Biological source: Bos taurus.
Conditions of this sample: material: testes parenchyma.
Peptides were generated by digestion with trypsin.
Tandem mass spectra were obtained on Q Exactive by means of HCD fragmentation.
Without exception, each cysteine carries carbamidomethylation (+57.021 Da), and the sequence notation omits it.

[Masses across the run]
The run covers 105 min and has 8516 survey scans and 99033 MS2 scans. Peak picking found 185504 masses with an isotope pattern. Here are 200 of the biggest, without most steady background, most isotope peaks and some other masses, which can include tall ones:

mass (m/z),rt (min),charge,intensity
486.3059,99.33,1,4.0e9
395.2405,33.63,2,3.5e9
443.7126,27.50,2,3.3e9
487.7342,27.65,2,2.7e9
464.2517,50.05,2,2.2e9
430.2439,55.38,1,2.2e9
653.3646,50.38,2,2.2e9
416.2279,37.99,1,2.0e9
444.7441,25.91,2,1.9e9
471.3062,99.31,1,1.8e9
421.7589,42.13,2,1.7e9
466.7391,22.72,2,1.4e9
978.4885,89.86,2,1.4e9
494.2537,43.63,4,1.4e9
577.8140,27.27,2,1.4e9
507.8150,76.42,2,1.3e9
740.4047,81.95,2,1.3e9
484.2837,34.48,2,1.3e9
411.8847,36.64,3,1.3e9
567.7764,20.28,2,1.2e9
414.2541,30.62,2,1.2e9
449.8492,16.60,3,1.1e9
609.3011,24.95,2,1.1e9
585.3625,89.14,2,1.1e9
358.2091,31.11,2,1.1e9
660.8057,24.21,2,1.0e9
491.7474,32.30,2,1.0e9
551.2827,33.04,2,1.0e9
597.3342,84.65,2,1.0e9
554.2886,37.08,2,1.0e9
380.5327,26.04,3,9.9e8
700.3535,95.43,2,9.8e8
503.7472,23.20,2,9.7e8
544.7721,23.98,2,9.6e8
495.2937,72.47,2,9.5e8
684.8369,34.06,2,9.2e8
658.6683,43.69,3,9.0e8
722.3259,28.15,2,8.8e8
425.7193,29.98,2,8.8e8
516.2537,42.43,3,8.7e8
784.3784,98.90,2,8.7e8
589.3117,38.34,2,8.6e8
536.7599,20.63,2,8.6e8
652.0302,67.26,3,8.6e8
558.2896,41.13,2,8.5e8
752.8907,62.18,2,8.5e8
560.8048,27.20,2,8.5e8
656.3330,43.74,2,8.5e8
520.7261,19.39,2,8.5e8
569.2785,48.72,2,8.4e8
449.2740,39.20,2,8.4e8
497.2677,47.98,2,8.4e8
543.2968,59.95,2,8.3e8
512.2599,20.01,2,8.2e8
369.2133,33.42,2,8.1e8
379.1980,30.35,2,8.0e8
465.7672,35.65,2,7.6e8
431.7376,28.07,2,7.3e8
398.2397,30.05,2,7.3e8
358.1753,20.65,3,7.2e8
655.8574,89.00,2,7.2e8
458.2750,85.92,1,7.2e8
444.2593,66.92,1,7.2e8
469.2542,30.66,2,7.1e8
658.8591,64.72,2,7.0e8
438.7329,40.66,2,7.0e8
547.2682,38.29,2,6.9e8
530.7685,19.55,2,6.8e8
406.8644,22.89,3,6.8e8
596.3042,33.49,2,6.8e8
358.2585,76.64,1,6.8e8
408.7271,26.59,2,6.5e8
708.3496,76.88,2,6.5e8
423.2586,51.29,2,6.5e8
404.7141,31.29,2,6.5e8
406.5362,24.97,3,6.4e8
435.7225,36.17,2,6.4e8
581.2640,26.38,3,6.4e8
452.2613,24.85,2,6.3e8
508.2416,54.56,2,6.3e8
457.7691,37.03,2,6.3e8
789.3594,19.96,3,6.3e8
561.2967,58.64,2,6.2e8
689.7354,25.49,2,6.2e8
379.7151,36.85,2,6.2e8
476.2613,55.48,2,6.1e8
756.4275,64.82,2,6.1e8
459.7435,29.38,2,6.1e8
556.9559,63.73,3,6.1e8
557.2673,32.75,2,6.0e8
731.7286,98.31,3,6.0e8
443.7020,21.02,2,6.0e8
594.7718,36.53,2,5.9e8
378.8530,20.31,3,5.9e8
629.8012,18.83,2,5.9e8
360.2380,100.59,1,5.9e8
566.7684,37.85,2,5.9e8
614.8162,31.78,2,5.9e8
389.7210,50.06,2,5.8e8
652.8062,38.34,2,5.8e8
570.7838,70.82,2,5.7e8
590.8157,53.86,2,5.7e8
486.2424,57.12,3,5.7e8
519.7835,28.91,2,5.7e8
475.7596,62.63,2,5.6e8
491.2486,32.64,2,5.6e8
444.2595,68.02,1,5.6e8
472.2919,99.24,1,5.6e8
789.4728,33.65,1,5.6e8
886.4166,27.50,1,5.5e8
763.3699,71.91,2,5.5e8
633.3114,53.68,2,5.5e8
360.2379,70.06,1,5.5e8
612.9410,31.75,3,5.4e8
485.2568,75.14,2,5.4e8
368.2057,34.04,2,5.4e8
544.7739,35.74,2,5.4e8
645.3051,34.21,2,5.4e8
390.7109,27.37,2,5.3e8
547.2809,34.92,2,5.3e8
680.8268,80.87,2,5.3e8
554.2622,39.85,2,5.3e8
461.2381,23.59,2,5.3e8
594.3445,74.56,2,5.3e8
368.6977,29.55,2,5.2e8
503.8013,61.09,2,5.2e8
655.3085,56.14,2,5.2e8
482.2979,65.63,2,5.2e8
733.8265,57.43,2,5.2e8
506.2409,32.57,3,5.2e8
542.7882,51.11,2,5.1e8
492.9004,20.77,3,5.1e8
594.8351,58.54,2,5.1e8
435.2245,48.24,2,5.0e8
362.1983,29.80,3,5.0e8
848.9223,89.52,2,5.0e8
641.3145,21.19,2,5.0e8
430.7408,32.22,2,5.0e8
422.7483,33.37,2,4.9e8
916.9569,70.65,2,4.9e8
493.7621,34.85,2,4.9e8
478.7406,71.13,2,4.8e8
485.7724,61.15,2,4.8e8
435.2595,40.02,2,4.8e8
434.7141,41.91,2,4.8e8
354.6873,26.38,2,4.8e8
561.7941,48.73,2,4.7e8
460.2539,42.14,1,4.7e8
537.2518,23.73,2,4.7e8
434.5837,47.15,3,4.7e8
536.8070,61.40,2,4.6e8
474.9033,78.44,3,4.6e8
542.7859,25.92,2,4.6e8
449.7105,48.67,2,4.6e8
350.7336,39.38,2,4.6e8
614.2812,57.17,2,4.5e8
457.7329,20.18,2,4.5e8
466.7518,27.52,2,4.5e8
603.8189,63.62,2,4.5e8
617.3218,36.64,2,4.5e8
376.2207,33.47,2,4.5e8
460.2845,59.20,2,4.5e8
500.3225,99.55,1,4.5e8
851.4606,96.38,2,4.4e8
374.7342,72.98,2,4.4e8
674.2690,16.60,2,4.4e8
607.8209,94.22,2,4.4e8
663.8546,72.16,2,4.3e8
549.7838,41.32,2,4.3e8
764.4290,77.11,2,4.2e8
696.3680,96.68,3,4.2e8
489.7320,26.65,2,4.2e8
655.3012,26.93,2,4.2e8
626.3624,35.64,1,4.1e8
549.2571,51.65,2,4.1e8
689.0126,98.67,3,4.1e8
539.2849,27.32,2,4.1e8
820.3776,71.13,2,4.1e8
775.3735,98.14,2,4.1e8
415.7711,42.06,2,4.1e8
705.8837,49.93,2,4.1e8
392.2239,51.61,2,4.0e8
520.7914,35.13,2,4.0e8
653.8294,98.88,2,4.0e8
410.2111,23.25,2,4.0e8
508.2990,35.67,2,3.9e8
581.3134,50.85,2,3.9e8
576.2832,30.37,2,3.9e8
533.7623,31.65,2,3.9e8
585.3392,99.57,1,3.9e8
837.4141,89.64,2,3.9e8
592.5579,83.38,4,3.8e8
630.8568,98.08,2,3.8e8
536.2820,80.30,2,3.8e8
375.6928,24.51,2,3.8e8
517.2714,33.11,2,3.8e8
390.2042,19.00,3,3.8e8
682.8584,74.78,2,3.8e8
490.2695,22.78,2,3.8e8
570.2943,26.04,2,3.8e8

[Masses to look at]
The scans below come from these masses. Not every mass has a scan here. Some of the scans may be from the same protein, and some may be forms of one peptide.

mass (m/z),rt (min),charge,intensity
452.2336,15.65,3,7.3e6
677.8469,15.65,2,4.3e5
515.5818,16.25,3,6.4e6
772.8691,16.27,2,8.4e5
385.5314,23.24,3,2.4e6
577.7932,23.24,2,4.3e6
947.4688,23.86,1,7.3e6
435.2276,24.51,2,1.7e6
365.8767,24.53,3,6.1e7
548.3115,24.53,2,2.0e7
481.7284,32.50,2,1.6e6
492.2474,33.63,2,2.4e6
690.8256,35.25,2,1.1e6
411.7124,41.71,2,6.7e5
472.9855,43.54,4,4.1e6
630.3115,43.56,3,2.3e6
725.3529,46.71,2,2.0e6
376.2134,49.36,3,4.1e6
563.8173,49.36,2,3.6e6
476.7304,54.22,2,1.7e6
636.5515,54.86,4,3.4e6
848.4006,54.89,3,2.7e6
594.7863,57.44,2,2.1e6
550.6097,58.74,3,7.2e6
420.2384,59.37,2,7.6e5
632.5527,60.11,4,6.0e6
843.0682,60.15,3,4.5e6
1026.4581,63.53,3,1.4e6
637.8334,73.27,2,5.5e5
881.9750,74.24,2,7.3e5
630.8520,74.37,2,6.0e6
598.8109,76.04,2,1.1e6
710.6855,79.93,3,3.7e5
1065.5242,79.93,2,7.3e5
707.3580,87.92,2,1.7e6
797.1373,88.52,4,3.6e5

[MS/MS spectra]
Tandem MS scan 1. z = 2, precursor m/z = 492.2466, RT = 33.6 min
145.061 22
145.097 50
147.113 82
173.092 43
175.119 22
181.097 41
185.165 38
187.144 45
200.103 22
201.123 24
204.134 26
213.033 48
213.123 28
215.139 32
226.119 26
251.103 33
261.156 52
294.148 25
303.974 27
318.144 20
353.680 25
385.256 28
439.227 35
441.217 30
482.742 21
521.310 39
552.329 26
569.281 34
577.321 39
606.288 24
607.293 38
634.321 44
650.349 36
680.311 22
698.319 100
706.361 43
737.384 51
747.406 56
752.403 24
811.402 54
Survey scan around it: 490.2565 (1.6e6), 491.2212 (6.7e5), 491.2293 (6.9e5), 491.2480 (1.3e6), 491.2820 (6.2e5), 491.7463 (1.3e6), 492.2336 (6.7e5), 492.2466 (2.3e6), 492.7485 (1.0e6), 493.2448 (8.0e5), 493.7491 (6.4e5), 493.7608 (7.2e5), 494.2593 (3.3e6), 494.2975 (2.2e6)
Interpretation: ATIEQFM[Oxidation]K
Conf.: firm
Source protein: BAG family molecular chaperone regulator 1 (BAG1, A0AAA9S5M1)
Peak labels:
a2 145.097
y1 147.113
b2 173.092
y2 294.148
y3 441.217
y4 569.281
y5-CH4SO 634.321
y5-H2O 680.311
y5 698.319
y6-CH4SO 747.406
y6 811.402

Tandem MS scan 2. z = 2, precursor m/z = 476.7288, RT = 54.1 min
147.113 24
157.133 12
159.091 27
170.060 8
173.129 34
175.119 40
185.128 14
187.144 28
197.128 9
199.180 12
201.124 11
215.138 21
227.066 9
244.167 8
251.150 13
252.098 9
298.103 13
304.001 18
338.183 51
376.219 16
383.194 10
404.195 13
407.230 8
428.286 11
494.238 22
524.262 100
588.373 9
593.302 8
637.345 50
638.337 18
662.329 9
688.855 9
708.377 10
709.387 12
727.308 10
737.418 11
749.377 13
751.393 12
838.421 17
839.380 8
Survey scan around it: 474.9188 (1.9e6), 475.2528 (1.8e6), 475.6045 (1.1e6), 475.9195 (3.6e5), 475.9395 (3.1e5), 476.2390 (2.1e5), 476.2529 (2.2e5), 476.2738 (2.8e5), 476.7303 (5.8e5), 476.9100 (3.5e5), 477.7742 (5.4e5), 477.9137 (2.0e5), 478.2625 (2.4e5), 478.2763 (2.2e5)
Interpretation: no confident match

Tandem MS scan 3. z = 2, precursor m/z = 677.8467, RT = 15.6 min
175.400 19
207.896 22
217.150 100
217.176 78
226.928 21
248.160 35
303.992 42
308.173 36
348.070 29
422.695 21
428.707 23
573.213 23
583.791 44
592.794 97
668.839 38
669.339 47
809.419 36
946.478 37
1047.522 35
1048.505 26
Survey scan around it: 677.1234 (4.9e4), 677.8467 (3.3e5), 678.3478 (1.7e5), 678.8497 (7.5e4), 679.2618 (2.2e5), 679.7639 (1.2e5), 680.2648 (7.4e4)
Interpretation: AVHTHVNQGYTK
Conf.: good
Source protein: Nipsnap homolog 3A (NIPSNAP3A, G3X6L8)
Peak labels:
y2 248.160
b3 308.173
y10-H2O++ 583.791
y10++ 592.794
precursor-H2O++ 668.839
precursor-NH3++ 669.339
y7 809.419
y8 946.478
y9 1047.522

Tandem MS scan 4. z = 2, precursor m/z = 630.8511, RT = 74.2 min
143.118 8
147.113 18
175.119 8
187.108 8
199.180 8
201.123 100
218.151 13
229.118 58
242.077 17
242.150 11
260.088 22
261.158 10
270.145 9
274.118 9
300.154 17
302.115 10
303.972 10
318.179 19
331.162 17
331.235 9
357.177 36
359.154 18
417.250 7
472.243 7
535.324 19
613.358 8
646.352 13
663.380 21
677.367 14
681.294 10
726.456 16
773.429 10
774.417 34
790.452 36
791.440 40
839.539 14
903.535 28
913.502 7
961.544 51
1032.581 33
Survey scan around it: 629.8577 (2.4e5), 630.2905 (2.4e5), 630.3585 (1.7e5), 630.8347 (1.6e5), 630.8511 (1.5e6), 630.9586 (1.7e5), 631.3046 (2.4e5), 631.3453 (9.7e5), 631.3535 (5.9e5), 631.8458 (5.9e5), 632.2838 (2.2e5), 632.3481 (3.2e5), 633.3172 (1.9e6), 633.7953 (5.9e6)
Interpretation: DLAGIQQGFLAK
Conf.: firm
Source protein: BAG family molecular chaperone regulator 1 (BAG1, A0AAA9S5M1)
Peak labels:
y1 147.113
a2 201.123
y2 218.151
b2 229.118
IQ internal 242.150
b3 300.154
y3 331.235
b4 357.177
y5 535.324
y6-NH3 646.352
y6 663.380
y7-NH3 774.417
y7 791.440
y9 961.544
y10 1032.581
Likely also present: GSDVIIM[Oxidation]LVGNK, 2+, precursor 631.35. Ions: b3 260.088, y2 261.158, y3 318.179, b4 359.154, b5 472.243, y6 677.367, y7 790.452, y8 903.535

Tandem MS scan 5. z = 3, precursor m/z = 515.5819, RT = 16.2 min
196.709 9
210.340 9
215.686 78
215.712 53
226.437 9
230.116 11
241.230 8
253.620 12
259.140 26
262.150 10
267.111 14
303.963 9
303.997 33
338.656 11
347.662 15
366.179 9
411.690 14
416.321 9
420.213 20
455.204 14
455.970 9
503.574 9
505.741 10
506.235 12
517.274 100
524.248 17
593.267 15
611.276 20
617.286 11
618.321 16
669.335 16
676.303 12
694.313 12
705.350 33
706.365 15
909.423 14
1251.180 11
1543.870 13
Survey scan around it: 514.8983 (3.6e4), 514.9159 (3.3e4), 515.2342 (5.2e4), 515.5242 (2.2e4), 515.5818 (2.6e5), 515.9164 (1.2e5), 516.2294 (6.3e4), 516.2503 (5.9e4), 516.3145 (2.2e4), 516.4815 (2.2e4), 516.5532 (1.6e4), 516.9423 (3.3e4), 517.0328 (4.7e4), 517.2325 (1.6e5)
Interpretation: HEVSASTQSTPASSR
Conf.: firm
Source protein: Spectrin beta chain (SPTBN1, A0A3Q1MXU7)
Peak labels:
TQ internal 230.116
b5-H2O++ 253.620
y5++ 259.140
y2 262.150
b2 267.111
b7-H2O++ 347.662
b3 366.179
b8-H2O++ 411.690
y4 420.213
b9-H2O++ 455.204
b5-H2O 506.235
y5 517.274
b5 524.248
b6-H2O 593.267
b6 611.276
y6 618.321
b7-H2O 694.313
y7 705.350
b9-H2O 909.423

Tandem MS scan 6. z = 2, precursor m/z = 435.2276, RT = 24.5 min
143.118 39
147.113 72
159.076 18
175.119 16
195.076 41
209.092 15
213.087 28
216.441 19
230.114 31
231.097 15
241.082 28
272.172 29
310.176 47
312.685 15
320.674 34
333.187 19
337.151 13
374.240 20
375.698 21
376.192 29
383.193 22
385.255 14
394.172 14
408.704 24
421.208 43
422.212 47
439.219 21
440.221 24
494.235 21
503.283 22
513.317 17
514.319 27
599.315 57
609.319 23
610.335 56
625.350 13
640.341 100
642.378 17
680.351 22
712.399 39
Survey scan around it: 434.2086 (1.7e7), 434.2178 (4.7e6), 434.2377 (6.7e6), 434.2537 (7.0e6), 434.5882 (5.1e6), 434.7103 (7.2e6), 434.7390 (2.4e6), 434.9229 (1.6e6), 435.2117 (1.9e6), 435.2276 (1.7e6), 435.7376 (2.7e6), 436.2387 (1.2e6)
Interpretation: TQHENIK
Conf.: good
Source protein: Spectrin beta chain (SPTBN1, A0A3Q1MXU7)
Peak labels:
y1 147.113
b2-NH3 213.087
b2 230.114
y5++ 320.674
y3 374.240
y6-H2O++ 375.698
y6-NH3++ 376.192
HENI internal 494.235
y4 503.283
y5 640.341

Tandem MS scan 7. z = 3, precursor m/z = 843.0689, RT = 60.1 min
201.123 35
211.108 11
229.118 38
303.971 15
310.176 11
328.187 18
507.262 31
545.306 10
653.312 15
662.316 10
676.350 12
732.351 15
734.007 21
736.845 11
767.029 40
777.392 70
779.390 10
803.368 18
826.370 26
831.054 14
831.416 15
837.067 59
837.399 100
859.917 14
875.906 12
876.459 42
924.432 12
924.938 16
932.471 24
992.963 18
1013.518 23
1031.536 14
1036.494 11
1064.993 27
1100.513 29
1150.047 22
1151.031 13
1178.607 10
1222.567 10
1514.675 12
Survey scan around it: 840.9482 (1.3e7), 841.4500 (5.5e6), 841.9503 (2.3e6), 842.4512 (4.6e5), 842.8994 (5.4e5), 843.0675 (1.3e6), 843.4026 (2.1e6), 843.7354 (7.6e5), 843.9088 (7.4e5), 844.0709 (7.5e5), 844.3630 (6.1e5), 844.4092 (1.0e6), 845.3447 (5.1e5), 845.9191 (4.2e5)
Interpretation: EVVAGSHELGQDYEHVTMLQER
Conf.: firm
Source protein: Spectrin beta chain (SPTBN1, A0A3Q1MXU7)
Peak labels:
a2 201.123
b2-H2O 211.108
b2 229.118
b3-H2O 310.176
b3 328.187
y8++ 507.262
y4 545.306
y10++ 653.312
b7-H2O 662.316
y5 676.350
y19+++ 734.007
y20+++ 767.029
y6 777.392
y13++ 803.368
b15++ 826.370
precursor-H2O+++ 837.067
precursor-NH3+++ 837.399
y14++ 859.917
b16++ 875.906
y7 876.459
y15++ 924.432
y15++ M+1 924.938
y16++ 992.963
y8 1013.518
y17++ 1036.494
y18++ 1064.993
y19++ 1100.513
y20++ 1150.047
b12 1222.567
b14 1514.675
Likely also present: TLM[Oxidation]M[Oxidation]FVTVSGNPTEK, 2+, precursor 843.91. Ions: y7 732.351, y8 831.416, y9 932.471, y10 1031.536, y11 1178.607

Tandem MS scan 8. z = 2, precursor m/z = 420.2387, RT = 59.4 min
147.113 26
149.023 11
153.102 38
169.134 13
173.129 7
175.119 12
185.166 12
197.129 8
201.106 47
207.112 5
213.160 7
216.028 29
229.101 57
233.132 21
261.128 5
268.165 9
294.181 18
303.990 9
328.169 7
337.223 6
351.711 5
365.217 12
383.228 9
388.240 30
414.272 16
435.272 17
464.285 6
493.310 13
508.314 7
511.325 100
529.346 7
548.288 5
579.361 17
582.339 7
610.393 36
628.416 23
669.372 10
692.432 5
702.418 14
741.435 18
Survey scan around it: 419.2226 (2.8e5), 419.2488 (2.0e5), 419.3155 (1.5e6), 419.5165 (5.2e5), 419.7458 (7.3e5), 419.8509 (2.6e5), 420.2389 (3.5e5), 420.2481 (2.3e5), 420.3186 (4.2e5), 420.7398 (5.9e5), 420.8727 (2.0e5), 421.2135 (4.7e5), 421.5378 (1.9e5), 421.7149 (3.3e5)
Interpretation: M[Oxidation]LATLFK
Conf.: good
Source protein: COP9 signalosome complex subunit 4 (COPS4, Q3SZA0)
Peak labels:
y1 147.113
b2-CH4SO 197.129
a2 233.132
b2 261.128
b3-CH4SO 268.165
y2 294.181
precursor-CH4SO++ 388.240
y4 508.314
y6 692.432

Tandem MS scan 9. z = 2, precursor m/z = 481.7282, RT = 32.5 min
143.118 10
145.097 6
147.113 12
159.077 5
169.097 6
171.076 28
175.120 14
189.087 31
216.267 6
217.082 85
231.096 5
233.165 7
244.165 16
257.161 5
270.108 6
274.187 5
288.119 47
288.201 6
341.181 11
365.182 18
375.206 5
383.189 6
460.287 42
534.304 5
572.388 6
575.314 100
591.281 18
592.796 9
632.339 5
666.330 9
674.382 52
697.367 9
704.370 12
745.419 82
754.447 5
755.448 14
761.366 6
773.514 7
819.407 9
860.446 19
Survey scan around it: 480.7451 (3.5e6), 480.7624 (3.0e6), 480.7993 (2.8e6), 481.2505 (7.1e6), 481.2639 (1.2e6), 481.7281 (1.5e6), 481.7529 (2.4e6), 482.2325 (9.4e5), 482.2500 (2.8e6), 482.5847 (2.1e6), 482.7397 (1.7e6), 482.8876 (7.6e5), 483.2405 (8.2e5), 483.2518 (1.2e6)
Interpretation: EELSEMPK
Conf.: good
Source protein: Cordon-bleu WH2 repeat protein like 1 (COBLL1, A0A3Q1NNE9)
Peak labels:
y1 147.113
a2 231.096
y2 244.165
y3 375.206
y5 591.281
y6 704.370
Likely also present: TDAVDSVVR, 2+, precursor 481.25. Ions: y1 175.120, b2 217.082, y2 274.187, b3 288.119, y4 460.287, y5 575.314, y6 674.382, y7 745.419, y8 860.446

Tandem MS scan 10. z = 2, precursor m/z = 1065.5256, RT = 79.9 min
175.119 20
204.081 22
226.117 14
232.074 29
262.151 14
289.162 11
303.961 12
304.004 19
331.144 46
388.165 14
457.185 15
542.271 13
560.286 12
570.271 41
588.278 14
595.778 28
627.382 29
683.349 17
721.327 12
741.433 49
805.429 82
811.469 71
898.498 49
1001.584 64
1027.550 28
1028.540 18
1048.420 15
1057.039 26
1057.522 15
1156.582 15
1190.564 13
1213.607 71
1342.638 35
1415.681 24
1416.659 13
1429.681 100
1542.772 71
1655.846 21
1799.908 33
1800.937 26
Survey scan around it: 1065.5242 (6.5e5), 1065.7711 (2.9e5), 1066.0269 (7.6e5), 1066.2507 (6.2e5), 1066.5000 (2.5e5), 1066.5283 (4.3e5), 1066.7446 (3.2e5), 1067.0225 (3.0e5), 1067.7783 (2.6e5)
Interpretation: CAVGSILSEGEESPSPELIR
Conf.: firm
Source protein: Testis expressed 264 (TEX264, Q32L30)
Peak labels:
y1 175.119
a2 204.081
b2 232.074
b3 331.144
b4 388.165
b5-H2O 457.185
a6 560.286
b6-H2O 570.271
b6 588.278
y5 627.382
b7-H2O 683.349
y7 811.469
y8 898.498
y9 1027.550
y10 1156.582
y11 1213.607
y12 1342.638
y13 1429.681
y14 1542.772
y15 1655.846
y17 1799.908

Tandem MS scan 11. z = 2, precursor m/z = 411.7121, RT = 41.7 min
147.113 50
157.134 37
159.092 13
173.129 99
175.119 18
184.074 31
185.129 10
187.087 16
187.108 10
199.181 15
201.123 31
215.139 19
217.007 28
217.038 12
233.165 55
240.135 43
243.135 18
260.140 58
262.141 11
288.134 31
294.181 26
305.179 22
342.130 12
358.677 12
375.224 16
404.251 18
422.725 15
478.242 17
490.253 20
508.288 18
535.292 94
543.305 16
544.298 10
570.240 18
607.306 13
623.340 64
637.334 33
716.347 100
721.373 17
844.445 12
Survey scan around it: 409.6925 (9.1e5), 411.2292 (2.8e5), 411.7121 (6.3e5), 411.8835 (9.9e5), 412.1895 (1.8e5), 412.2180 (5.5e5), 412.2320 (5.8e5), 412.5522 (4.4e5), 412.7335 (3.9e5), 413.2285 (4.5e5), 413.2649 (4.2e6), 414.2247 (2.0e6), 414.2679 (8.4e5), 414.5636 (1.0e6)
Interpretation: TWMVGTK
Conf.: firm
Source protein: EH-domain containing 2 (EHD2, Q2KJ47)
Peak labels:
y1 147.113
imm(W) 159.092
a2 260.140
b2 288.134
y3 305.179
y4 404.251
y5 535.292
y6 721.373
Likely also present: FIEKPEDLDK, 3+, precursor 411.88. Ions: y2 262.141, y3 375.224, y4 490.253, y6 716.347, y7 844.445

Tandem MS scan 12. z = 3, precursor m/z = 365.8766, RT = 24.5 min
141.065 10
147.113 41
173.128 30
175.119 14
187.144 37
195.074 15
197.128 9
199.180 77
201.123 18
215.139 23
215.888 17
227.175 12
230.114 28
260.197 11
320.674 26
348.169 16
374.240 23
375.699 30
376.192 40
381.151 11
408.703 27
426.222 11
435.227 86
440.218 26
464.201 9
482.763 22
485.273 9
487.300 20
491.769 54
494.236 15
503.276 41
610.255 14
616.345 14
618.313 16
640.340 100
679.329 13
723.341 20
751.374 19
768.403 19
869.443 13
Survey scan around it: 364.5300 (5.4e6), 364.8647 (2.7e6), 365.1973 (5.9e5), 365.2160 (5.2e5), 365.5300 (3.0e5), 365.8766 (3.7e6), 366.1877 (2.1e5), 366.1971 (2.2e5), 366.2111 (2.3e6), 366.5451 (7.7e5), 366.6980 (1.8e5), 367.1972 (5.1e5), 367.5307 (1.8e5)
Compared with scan 6, this peptide measures about 226.17 Da heavier. The two peak together, so the shorter may have broken off the longer in the ion source. The peaks in common include that scan's y1, y3, y5 and y5++.
Interpretation: LLTQHENIK
Conf.: firm
Source protein: Spectrin beta chain (SPTBN1, A0A3Q1MXU7)
Peak labels:
y1 147.113
LT-CO internal 187.144
LT-H2O internal 197.128
a2 199.180
LT internal 215.139
b2 227.175
TQ internal 230.114
y2 260.197
y5++ 320.674
y3 374.240
y6-H2O++ 375.699
y6-NH3++ 376.192
HEN internal 381.151
y7-H2O++ 426.222
y7++ 435.227
y8-H2O++ 482.763
y4-H2O 485.273
y8++ 491.769
HENI internal 494.236
y5 640.340
y6-NH3 751.374
y6 768.403
y7 869.443

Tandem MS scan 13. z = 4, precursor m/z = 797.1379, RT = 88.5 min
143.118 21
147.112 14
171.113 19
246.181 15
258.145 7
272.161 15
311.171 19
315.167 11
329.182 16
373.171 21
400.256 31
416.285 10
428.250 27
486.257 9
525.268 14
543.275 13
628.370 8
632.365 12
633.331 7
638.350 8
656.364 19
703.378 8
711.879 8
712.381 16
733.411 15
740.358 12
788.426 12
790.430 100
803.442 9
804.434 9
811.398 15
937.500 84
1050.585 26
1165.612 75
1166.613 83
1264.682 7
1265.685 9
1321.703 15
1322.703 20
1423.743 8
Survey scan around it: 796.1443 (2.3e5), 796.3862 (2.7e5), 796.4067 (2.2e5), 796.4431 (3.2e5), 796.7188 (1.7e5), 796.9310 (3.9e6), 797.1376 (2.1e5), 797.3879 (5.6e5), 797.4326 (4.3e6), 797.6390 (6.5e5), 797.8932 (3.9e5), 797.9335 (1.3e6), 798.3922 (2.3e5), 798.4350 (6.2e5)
Interpretation: FGTFHSPALEDADFDGKPMVLVAGQYSTGK
Conf.: tentative
Source protein: EH-domain containing 2 (EHD2, Q2KJ47), if the peptide is right
Peak labels:
y1 147.112
y7 740.358
y8 811.398

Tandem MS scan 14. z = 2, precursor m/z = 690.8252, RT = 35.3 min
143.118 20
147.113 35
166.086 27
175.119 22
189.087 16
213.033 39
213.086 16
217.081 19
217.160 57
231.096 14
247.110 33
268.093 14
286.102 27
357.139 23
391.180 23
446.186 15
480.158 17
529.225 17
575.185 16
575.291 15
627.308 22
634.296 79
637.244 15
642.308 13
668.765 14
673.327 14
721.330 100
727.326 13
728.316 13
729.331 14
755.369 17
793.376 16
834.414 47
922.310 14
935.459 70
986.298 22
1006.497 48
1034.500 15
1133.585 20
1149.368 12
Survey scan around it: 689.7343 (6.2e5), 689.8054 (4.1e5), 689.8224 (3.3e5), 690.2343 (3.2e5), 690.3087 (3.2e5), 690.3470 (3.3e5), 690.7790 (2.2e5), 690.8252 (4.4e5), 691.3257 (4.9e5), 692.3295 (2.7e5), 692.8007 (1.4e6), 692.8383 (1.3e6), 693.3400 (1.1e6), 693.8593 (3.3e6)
Interpretation: DTSAATLSPGMSSR
Conf.: firm
Source protein: Testis expressed 264 (TEX264, Q32L30)
Peak labels:
y1 175.119
a2 189.087
b2 217.081
b3-H2O 286.102
b4-H2O 357.139
b5 446.186
b6-H2O 529.225
y6 634.296
b7-H2O 642.308
y7 721.330
y8 834.414
y9 935.459
y10 1006.497

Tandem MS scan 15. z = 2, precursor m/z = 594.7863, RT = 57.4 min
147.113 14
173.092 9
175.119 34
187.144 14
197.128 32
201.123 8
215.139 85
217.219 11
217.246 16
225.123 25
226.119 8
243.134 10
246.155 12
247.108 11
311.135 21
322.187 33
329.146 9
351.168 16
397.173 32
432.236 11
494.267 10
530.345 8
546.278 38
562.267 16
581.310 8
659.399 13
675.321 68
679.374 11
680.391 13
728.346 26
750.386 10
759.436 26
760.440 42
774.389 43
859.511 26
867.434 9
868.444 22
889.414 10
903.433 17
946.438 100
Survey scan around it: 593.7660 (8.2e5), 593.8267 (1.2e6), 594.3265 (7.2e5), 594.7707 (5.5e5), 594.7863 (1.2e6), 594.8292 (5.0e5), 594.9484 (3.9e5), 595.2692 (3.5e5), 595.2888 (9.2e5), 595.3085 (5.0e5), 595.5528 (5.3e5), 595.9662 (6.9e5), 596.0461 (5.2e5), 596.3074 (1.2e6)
Interpretation: EIGDVENWAR
Conf.: firm
Source protein: Biogenesis of lysosome-related organelles complex 1 subunit 1 (BLOC1S1, Q2NKW0)
Peak labels:
y1 175.119
a2 215.139
b2-H2O 225.123
b2 243.134
y2 246.155
b4-H2O 397.173
y3 432.236
y4 546.278
y5 675.321
y6 774.389
y7 889.414
y8 946.438

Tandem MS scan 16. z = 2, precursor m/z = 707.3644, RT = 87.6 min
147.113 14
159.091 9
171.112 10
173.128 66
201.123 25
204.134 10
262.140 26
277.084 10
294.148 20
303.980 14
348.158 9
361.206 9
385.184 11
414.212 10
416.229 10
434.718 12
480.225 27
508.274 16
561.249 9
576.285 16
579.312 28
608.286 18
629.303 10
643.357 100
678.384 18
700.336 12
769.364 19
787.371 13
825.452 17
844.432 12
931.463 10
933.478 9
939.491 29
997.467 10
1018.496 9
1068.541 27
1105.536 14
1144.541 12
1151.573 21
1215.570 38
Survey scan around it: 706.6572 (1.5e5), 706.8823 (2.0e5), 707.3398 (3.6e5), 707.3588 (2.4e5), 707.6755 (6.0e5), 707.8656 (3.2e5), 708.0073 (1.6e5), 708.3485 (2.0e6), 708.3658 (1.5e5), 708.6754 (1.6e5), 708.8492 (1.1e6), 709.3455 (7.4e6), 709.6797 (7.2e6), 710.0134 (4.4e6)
Interpretation: GLVFSM[Oxidation]ELQFAR
Conf.: good
Source protein: Cystatin-9 (CST9, Q29RH0)
Peak labels:
b2 171.112
y8-CH4SO 933.478
y8 997.467
y9 1144.541
Likely also present: TVM[Oxidation]ENFVAFVDK, 2+, precursor 708.35. Ions: y1 147.113, b2 201.123, y2 262.140, b3 348.158, y3 361.206, y4 508.274, y5 579.312, y6 678.384, y7 825.452, y8 939.491, y9 1068.541, y10 1215.570

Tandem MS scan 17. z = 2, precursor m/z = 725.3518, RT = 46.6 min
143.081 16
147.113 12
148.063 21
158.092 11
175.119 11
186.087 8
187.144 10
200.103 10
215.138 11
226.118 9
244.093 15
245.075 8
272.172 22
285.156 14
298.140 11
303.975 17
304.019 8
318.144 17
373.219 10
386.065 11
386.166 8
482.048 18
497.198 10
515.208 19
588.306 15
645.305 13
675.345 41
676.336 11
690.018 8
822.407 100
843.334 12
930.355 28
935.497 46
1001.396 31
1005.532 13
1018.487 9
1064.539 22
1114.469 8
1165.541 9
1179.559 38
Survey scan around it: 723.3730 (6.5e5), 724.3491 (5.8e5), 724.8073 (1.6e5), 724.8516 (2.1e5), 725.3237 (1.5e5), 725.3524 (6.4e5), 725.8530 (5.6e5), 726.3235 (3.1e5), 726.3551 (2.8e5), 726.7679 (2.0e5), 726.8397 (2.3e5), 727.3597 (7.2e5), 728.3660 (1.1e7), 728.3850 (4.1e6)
Interpretation: AAQDEIFSNTTPR
Conf.: firm
Source protein: Nuclear pore complex protein (NUP107, E1BDU0)
Peak labels:
b2 143.081
y1-NH3 158.092
y1 175.119
AQ internal 200.103
QD internal 244.093
DE internal 245.075
y2 272.172
y3 373.219
b4 386.166
b5-H2O 497.198
b5 515.208
y5 588.306
y11-H2O++ 645.305
y6 675.345
y7 822.407
y8 935.497
y9 1064.539
y10 1179.559

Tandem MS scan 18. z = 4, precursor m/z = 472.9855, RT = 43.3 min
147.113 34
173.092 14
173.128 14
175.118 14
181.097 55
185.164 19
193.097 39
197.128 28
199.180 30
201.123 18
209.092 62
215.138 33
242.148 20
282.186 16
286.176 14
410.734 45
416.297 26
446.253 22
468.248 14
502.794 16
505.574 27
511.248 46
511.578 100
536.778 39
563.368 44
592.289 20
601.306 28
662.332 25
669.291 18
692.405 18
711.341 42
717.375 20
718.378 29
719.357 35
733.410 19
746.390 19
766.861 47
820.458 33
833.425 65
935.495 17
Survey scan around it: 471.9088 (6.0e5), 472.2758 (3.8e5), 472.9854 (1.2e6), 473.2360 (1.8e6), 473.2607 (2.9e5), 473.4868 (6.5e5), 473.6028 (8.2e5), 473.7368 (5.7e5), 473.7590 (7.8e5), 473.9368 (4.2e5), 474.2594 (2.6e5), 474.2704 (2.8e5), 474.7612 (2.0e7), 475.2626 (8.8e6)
Interpretation: EPIQGYEHNEEFLRK
Conf.: firm
Source protein: Multifunctional methyltransferase subunit TRM112-like protein (TRMT112, Q2KIA2)
Peak labels:
y1 147.113
b2-H2O 209.092
y4++ 282.186
y3 416.297
b4 468.248
y8++ 536.778
y4 563.368
y9-H2O++ 592.289
y9++ 601.306
y5 692.405
y11++ 711.341
y12-NH3++ 766.861
y7 935.495

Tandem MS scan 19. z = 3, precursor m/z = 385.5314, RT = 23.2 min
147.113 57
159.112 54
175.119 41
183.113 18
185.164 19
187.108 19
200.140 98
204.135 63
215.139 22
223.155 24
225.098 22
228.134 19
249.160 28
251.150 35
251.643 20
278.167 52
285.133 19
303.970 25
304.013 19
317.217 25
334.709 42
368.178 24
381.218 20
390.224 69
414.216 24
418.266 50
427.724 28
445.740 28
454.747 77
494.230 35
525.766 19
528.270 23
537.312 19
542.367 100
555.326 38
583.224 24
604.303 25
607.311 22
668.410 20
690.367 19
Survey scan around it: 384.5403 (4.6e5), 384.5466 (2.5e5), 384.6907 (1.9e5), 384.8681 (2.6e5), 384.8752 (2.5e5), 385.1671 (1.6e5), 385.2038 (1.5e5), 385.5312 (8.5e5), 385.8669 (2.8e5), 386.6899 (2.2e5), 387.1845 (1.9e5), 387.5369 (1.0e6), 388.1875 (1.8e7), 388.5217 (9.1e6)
Interpretation: NDQEIHTLGK
Conf.: firm
Source protein: Cordon-bleu WH2 repeat protein like 1 (COBLL1, A0A3Q1NNE9)
Peak labels:
y1 147.113
y3++ 159.112
y2-NH3 187.108
y2 204.135
TL internal 215.139
IH-CO internal 223.155
IH internal 251.150
y5++ 278.167
y3 317.217
y6++ 334.709
y7-H2O++ 390.224
y4 418.266
y8-NH3++ 454.747
y5-H2O 537.312
y5 555.326
y6 668.410

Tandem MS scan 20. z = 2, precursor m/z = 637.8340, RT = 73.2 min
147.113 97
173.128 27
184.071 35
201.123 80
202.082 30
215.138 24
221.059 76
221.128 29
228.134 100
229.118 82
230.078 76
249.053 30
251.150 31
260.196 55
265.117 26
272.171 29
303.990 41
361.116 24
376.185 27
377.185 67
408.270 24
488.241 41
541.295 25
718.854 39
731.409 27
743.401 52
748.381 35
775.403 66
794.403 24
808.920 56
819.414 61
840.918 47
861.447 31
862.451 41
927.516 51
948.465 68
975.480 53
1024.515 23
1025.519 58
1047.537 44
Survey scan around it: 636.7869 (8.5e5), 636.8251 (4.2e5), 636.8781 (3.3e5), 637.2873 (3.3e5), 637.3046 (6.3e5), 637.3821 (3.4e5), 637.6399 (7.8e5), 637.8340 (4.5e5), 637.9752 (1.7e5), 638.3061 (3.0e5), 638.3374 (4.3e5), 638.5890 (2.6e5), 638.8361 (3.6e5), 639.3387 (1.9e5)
Interpretation: LNVEAANWMVK
Conf.: firm
Source protein: Phosphatidylinositol-glycan-specific phospholipase D (GPLD1, P80109)
Peak labels:
y1 147.113
b2 228.134
y6 748.381
y7 819.414
y8 948.465
y9 1047.537

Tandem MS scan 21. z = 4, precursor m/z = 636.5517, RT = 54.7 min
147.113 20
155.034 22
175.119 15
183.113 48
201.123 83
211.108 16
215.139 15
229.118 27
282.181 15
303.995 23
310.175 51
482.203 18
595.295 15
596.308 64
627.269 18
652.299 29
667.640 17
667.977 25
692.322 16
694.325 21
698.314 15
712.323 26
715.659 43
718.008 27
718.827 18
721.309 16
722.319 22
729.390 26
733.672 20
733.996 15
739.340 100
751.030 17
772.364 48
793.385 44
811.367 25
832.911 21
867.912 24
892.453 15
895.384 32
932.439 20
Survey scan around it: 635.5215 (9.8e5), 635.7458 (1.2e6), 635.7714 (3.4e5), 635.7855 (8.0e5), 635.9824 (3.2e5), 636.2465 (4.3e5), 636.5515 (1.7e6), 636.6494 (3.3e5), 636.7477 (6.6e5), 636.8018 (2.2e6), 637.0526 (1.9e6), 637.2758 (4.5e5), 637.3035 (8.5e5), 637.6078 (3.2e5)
Compared with scan 7, this peptide measures about 15.99 Da heavier. The peaks in common include scan 7's b2. Moved by the same mass, divided by the ion's charge: scan 7's y6 to 793.385, y7 to 892.453, y13++ to 811.367, y14++ to 867.912, y15++ to 932.439.
Interpretation: EVVAGSHELGQDYEHVTM[Oxidation]LQER
Conf.: firm
Source protein: Spectrin beta chain (SPTBN1, A0A3Q1MXU7)
Peak labels:
y1 175.119
a2 201.123
b2-H2O 211.108
b2 229.118
b3-H2O 310.175
y16+++ 667.640
y16+++ M+1 667.977
y18+++ 715.659
y11++ 718.827
y6-CH4SO 729.390
y19+++ 739.340
y20+++ 772.364
y6 793.385
y13++ 811.367
y14++ 867.912
y7 892.453
y15++ 932.439

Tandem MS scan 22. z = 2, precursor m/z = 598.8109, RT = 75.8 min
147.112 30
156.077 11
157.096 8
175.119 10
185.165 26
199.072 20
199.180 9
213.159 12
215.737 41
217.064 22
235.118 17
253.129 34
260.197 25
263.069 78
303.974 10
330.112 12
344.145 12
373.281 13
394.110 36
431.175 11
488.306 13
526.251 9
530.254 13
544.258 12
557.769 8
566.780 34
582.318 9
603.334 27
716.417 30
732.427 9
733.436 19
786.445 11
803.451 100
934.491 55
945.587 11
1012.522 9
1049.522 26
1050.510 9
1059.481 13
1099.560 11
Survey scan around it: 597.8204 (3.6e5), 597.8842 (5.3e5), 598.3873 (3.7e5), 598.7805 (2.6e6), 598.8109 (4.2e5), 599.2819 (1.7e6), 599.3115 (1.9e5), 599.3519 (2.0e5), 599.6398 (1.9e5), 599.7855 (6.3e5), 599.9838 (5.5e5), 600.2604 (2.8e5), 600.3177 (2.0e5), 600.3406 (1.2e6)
Interpretation: PSAFFLQMQK
Conf.: speculative
Source protein: Cordon-bleu WH2 repeat protein like 1 (COBLL1, A0A3Q1NNE9), if the peptide is right
Peak labels:
y1 147.112
a2 157.096
y8 1012.522
b9 1050.510
y9 1099.560

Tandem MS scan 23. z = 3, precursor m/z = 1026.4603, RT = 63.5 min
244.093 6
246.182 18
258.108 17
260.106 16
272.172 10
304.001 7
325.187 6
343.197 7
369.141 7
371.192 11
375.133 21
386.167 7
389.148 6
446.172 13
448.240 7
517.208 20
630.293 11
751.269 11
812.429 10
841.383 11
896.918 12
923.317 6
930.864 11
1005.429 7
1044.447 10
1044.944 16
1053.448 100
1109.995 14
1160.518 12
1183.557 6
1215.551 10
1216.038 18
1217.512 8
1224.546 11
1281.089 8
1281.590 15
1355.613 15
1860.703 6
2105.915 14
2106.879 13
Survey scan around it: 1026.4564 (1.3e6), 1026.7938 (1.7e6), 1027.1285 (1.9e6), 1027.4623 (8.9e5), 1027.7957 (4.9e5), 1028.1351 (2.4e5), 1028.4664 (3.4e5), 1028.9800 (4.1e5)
Interpretation: MQDAAIQTIPSCGSFDGDQQDHNLSDVK
Conf.: good
Source protein: Cordon-bleu WH2 repeat protein like 1 (COBLL1, A0A3Q1NNE9)
Peak labels:
QD internal 244.093
y2 246.182
DAA internal 258.108
b2 260.106
y3-H2O 343.197
DAAI internal 371.192
b3 375.133
QDAA internal 386.167
b4 446.172
y4 448.240
b5 517.208
b6 630.293
y7 812.429
b8-H2O 841.383
y19-H2O++ 1044.447
y19-NH3++ 1044.944
y19++ 1053.448
y20++ 1109.995
y21++ 1160.518
y10 1183.557
y22-H2O++ 1215.551
y22-NH3++ 1216.038
y22++ 1224.546
y23++ 1281.089
y11-NH3 1281.590
y12 1355.613
y19 2105.915

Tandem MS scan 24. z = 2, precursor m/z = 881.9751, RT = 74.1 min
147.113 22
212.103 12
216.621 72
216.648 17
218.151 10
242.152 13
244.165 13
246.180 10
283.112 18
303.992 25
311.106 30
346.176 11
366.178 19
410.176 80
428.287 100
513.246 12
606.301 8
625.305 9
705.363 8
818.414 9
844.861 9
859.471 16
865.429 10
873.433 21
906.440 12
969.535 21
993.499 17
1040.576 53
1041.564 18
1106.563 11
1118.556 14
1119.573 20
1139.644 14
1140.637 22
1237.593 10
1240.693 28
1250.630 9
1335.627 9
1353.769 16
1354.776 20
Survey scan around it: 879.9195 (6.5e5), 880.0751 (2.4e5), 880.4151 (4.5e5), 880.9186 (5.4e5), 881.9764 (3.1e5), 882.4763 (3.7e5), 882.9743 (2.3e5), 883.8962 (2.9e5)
Interpretation: M[Oxidation]YVLTVAAENQVPLAK
Conf.: firm
Source protein: Cadherin-2 (CDH2, P19534)
Peak labels:
y1 147.113
y2 218.151
VAA internal 242.152
a2 283.112
b2 311.106
b3-CH4SO 346.176
b3 410.176
y4 428.287
b5-H2O 606.301
b6-H2O 705.363
y9 969.535
y10 1040.576
y11 1139.644
y12 1240.693
y13 1353.769
y13 M+1 1354.776

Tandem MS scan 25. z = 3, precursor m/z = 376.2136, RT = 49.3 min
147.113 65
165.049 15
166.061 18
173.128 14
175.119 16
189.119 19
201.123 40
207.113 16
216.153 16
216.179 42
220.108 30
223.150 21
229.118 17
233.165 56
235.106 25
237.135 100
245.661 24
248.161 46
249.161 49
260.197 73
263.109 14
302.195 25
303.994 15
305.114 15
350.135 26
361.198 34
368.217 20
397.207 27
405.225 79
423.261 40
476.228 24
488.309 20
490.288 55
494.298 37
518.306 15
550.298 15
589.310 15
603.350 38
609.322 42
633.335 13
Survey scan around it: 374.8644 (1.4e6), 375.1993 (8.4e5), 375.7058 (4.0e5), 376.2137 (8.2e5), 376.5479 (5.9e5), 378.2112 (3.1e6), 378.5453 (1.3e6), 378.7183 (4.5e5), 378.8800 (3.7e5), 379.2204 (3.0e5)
Interpretation: VHPALDAYIK
Conf.: firm
Source protein: Testis expressed 264 (TEX264, Q32L30)
Peak labels:
y1 147.113
b2 237.135
y2 260.197
DAY internal 350.135
PALD internal 397.207
b4 405.225
y3 423.261
y4 494.298
b5 518.306
y5 609.322
b6 633.335

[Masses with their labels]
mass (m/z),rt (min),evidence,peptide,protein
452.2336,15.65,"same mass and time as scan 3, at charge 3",AVHTHVNQGYTK,NIPSNAP3A
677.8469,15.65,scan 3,AVHTHVNQGYTK,NIPSNAP3A
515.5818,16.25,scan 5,HEVSASTQSTPASSR,SPTBN1
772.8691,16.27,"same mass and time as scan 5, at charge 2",HEVSASTQSTPASSR,SPTBN1
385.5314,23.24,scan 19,NDQEIHTLGK,COBLL1
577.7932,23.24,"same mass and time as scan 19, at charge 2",NDQEIHTLGK,COBLL1
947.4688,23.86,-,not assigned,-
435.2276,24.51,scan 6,TQHENIK,SPTBN1
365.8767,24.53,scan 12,LLTQHENIK,SPTBN1
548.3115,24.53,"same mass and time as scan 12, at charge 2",LLTQHENIK,SPTBN1
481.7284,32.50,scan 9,EELSEMPK,COBLL1
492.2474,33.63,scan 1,ATIEQFM[Oxidation]K,BAG1
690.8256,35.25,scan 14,DTSAATLSPGMSSR,TEX264
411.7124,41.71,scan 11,TWMVGTK,EHD2
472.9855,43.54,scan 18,EPIQGYEHNEEFLRK,TRMT112
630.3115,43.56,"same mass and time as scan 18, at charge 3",EPIQGYEHNEEFLRK,TRMT112
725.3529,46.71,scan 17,AAQDEIFSNTTPR,NUP107
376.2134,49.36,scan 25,VHPALDAYIK,TEX264
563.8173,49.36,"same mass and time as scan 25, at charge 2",VHPALDAYIK,TEX264
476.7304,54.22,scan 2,not assigned,-
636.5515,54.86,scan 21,EVVAGSHELGQDYEHVTM[Oxidation]LQER,SPTBN1
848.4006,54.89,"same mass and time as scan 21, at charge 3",EVVAGSHELGQDYEHVTM[Oxidation]LQER,SPTBN1
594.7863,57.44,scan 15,EIGDVENWAR,BLOC1S1
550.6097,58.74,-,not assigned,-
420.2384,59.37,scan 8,M[Oxidation]LATLFK,COPS4
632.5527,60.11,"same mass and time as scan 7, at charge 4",EVVAGSHELGQDYEHVTMLQER,SPTBN1
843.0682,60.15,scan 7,EVVAGSHELGQDYEHVTMLQER,SPTBN1
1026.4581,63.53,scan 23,MQDAAIQTIPSCGSFDGDQQDHNLSDVK,COBLL1
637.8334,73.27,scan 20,LNVEAANWMVK,GPLD1
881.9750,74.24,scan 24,M[Oxidation]YVLTVAAENQVPLAK,CDH2
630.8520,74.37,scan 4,DLAGIQQGFLAK,BAG1
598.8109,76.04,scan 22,PSAFFLQMQK (only a guess),"COBLL1, if the peptide is right"
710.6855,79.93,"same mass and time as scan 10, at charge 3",CAVGSILSEGEESPSPELIR,TEX264
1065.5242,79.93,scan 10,CAVGSILSEGEESPSPELIR,TEX264
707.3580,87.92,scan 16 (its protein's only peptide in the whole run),GLVFSM[Oxidation]ELQFAR,CST9 (rests on one peptide)
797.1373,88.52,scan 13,FGTFHSPALEDADFDGKPMVLVAGQYSTGK (uncertain),"EHD2, if the peptide is right"

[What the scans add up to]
- Scans 1 and 4: 2 peptides of BAG family molecular chaperone regulator 1 (BAG1, A0AAA9S5M1). These scans cover residues 234-245 and 261-268 of its 326 residues.
- Scans 5, 6, 7, 12 and 21: 4 peptides of Spectrin beta chain (SPTBN1, A0A3Q1MXU7). These scans cover residues 1100-1108, 1717-1738 and 2310-2324 of its 2363 residues.
- Scans 9, 19 and 23: 3 peptides of Cordon-bleu WH2 repeat protein like 1 (COBLL1, A0A3Q1NNE9). These scans cover residues 502-509, 678-705 and 836-845 of its 1213 residues. Scan 22 may belong here too.
- Scans 10, 14 and 25: 3 peptides of Testis expressed 264 (TEX264, Q32L30). These scans cover residues 94-113, 151-160 and 237-250 of its 313 residues.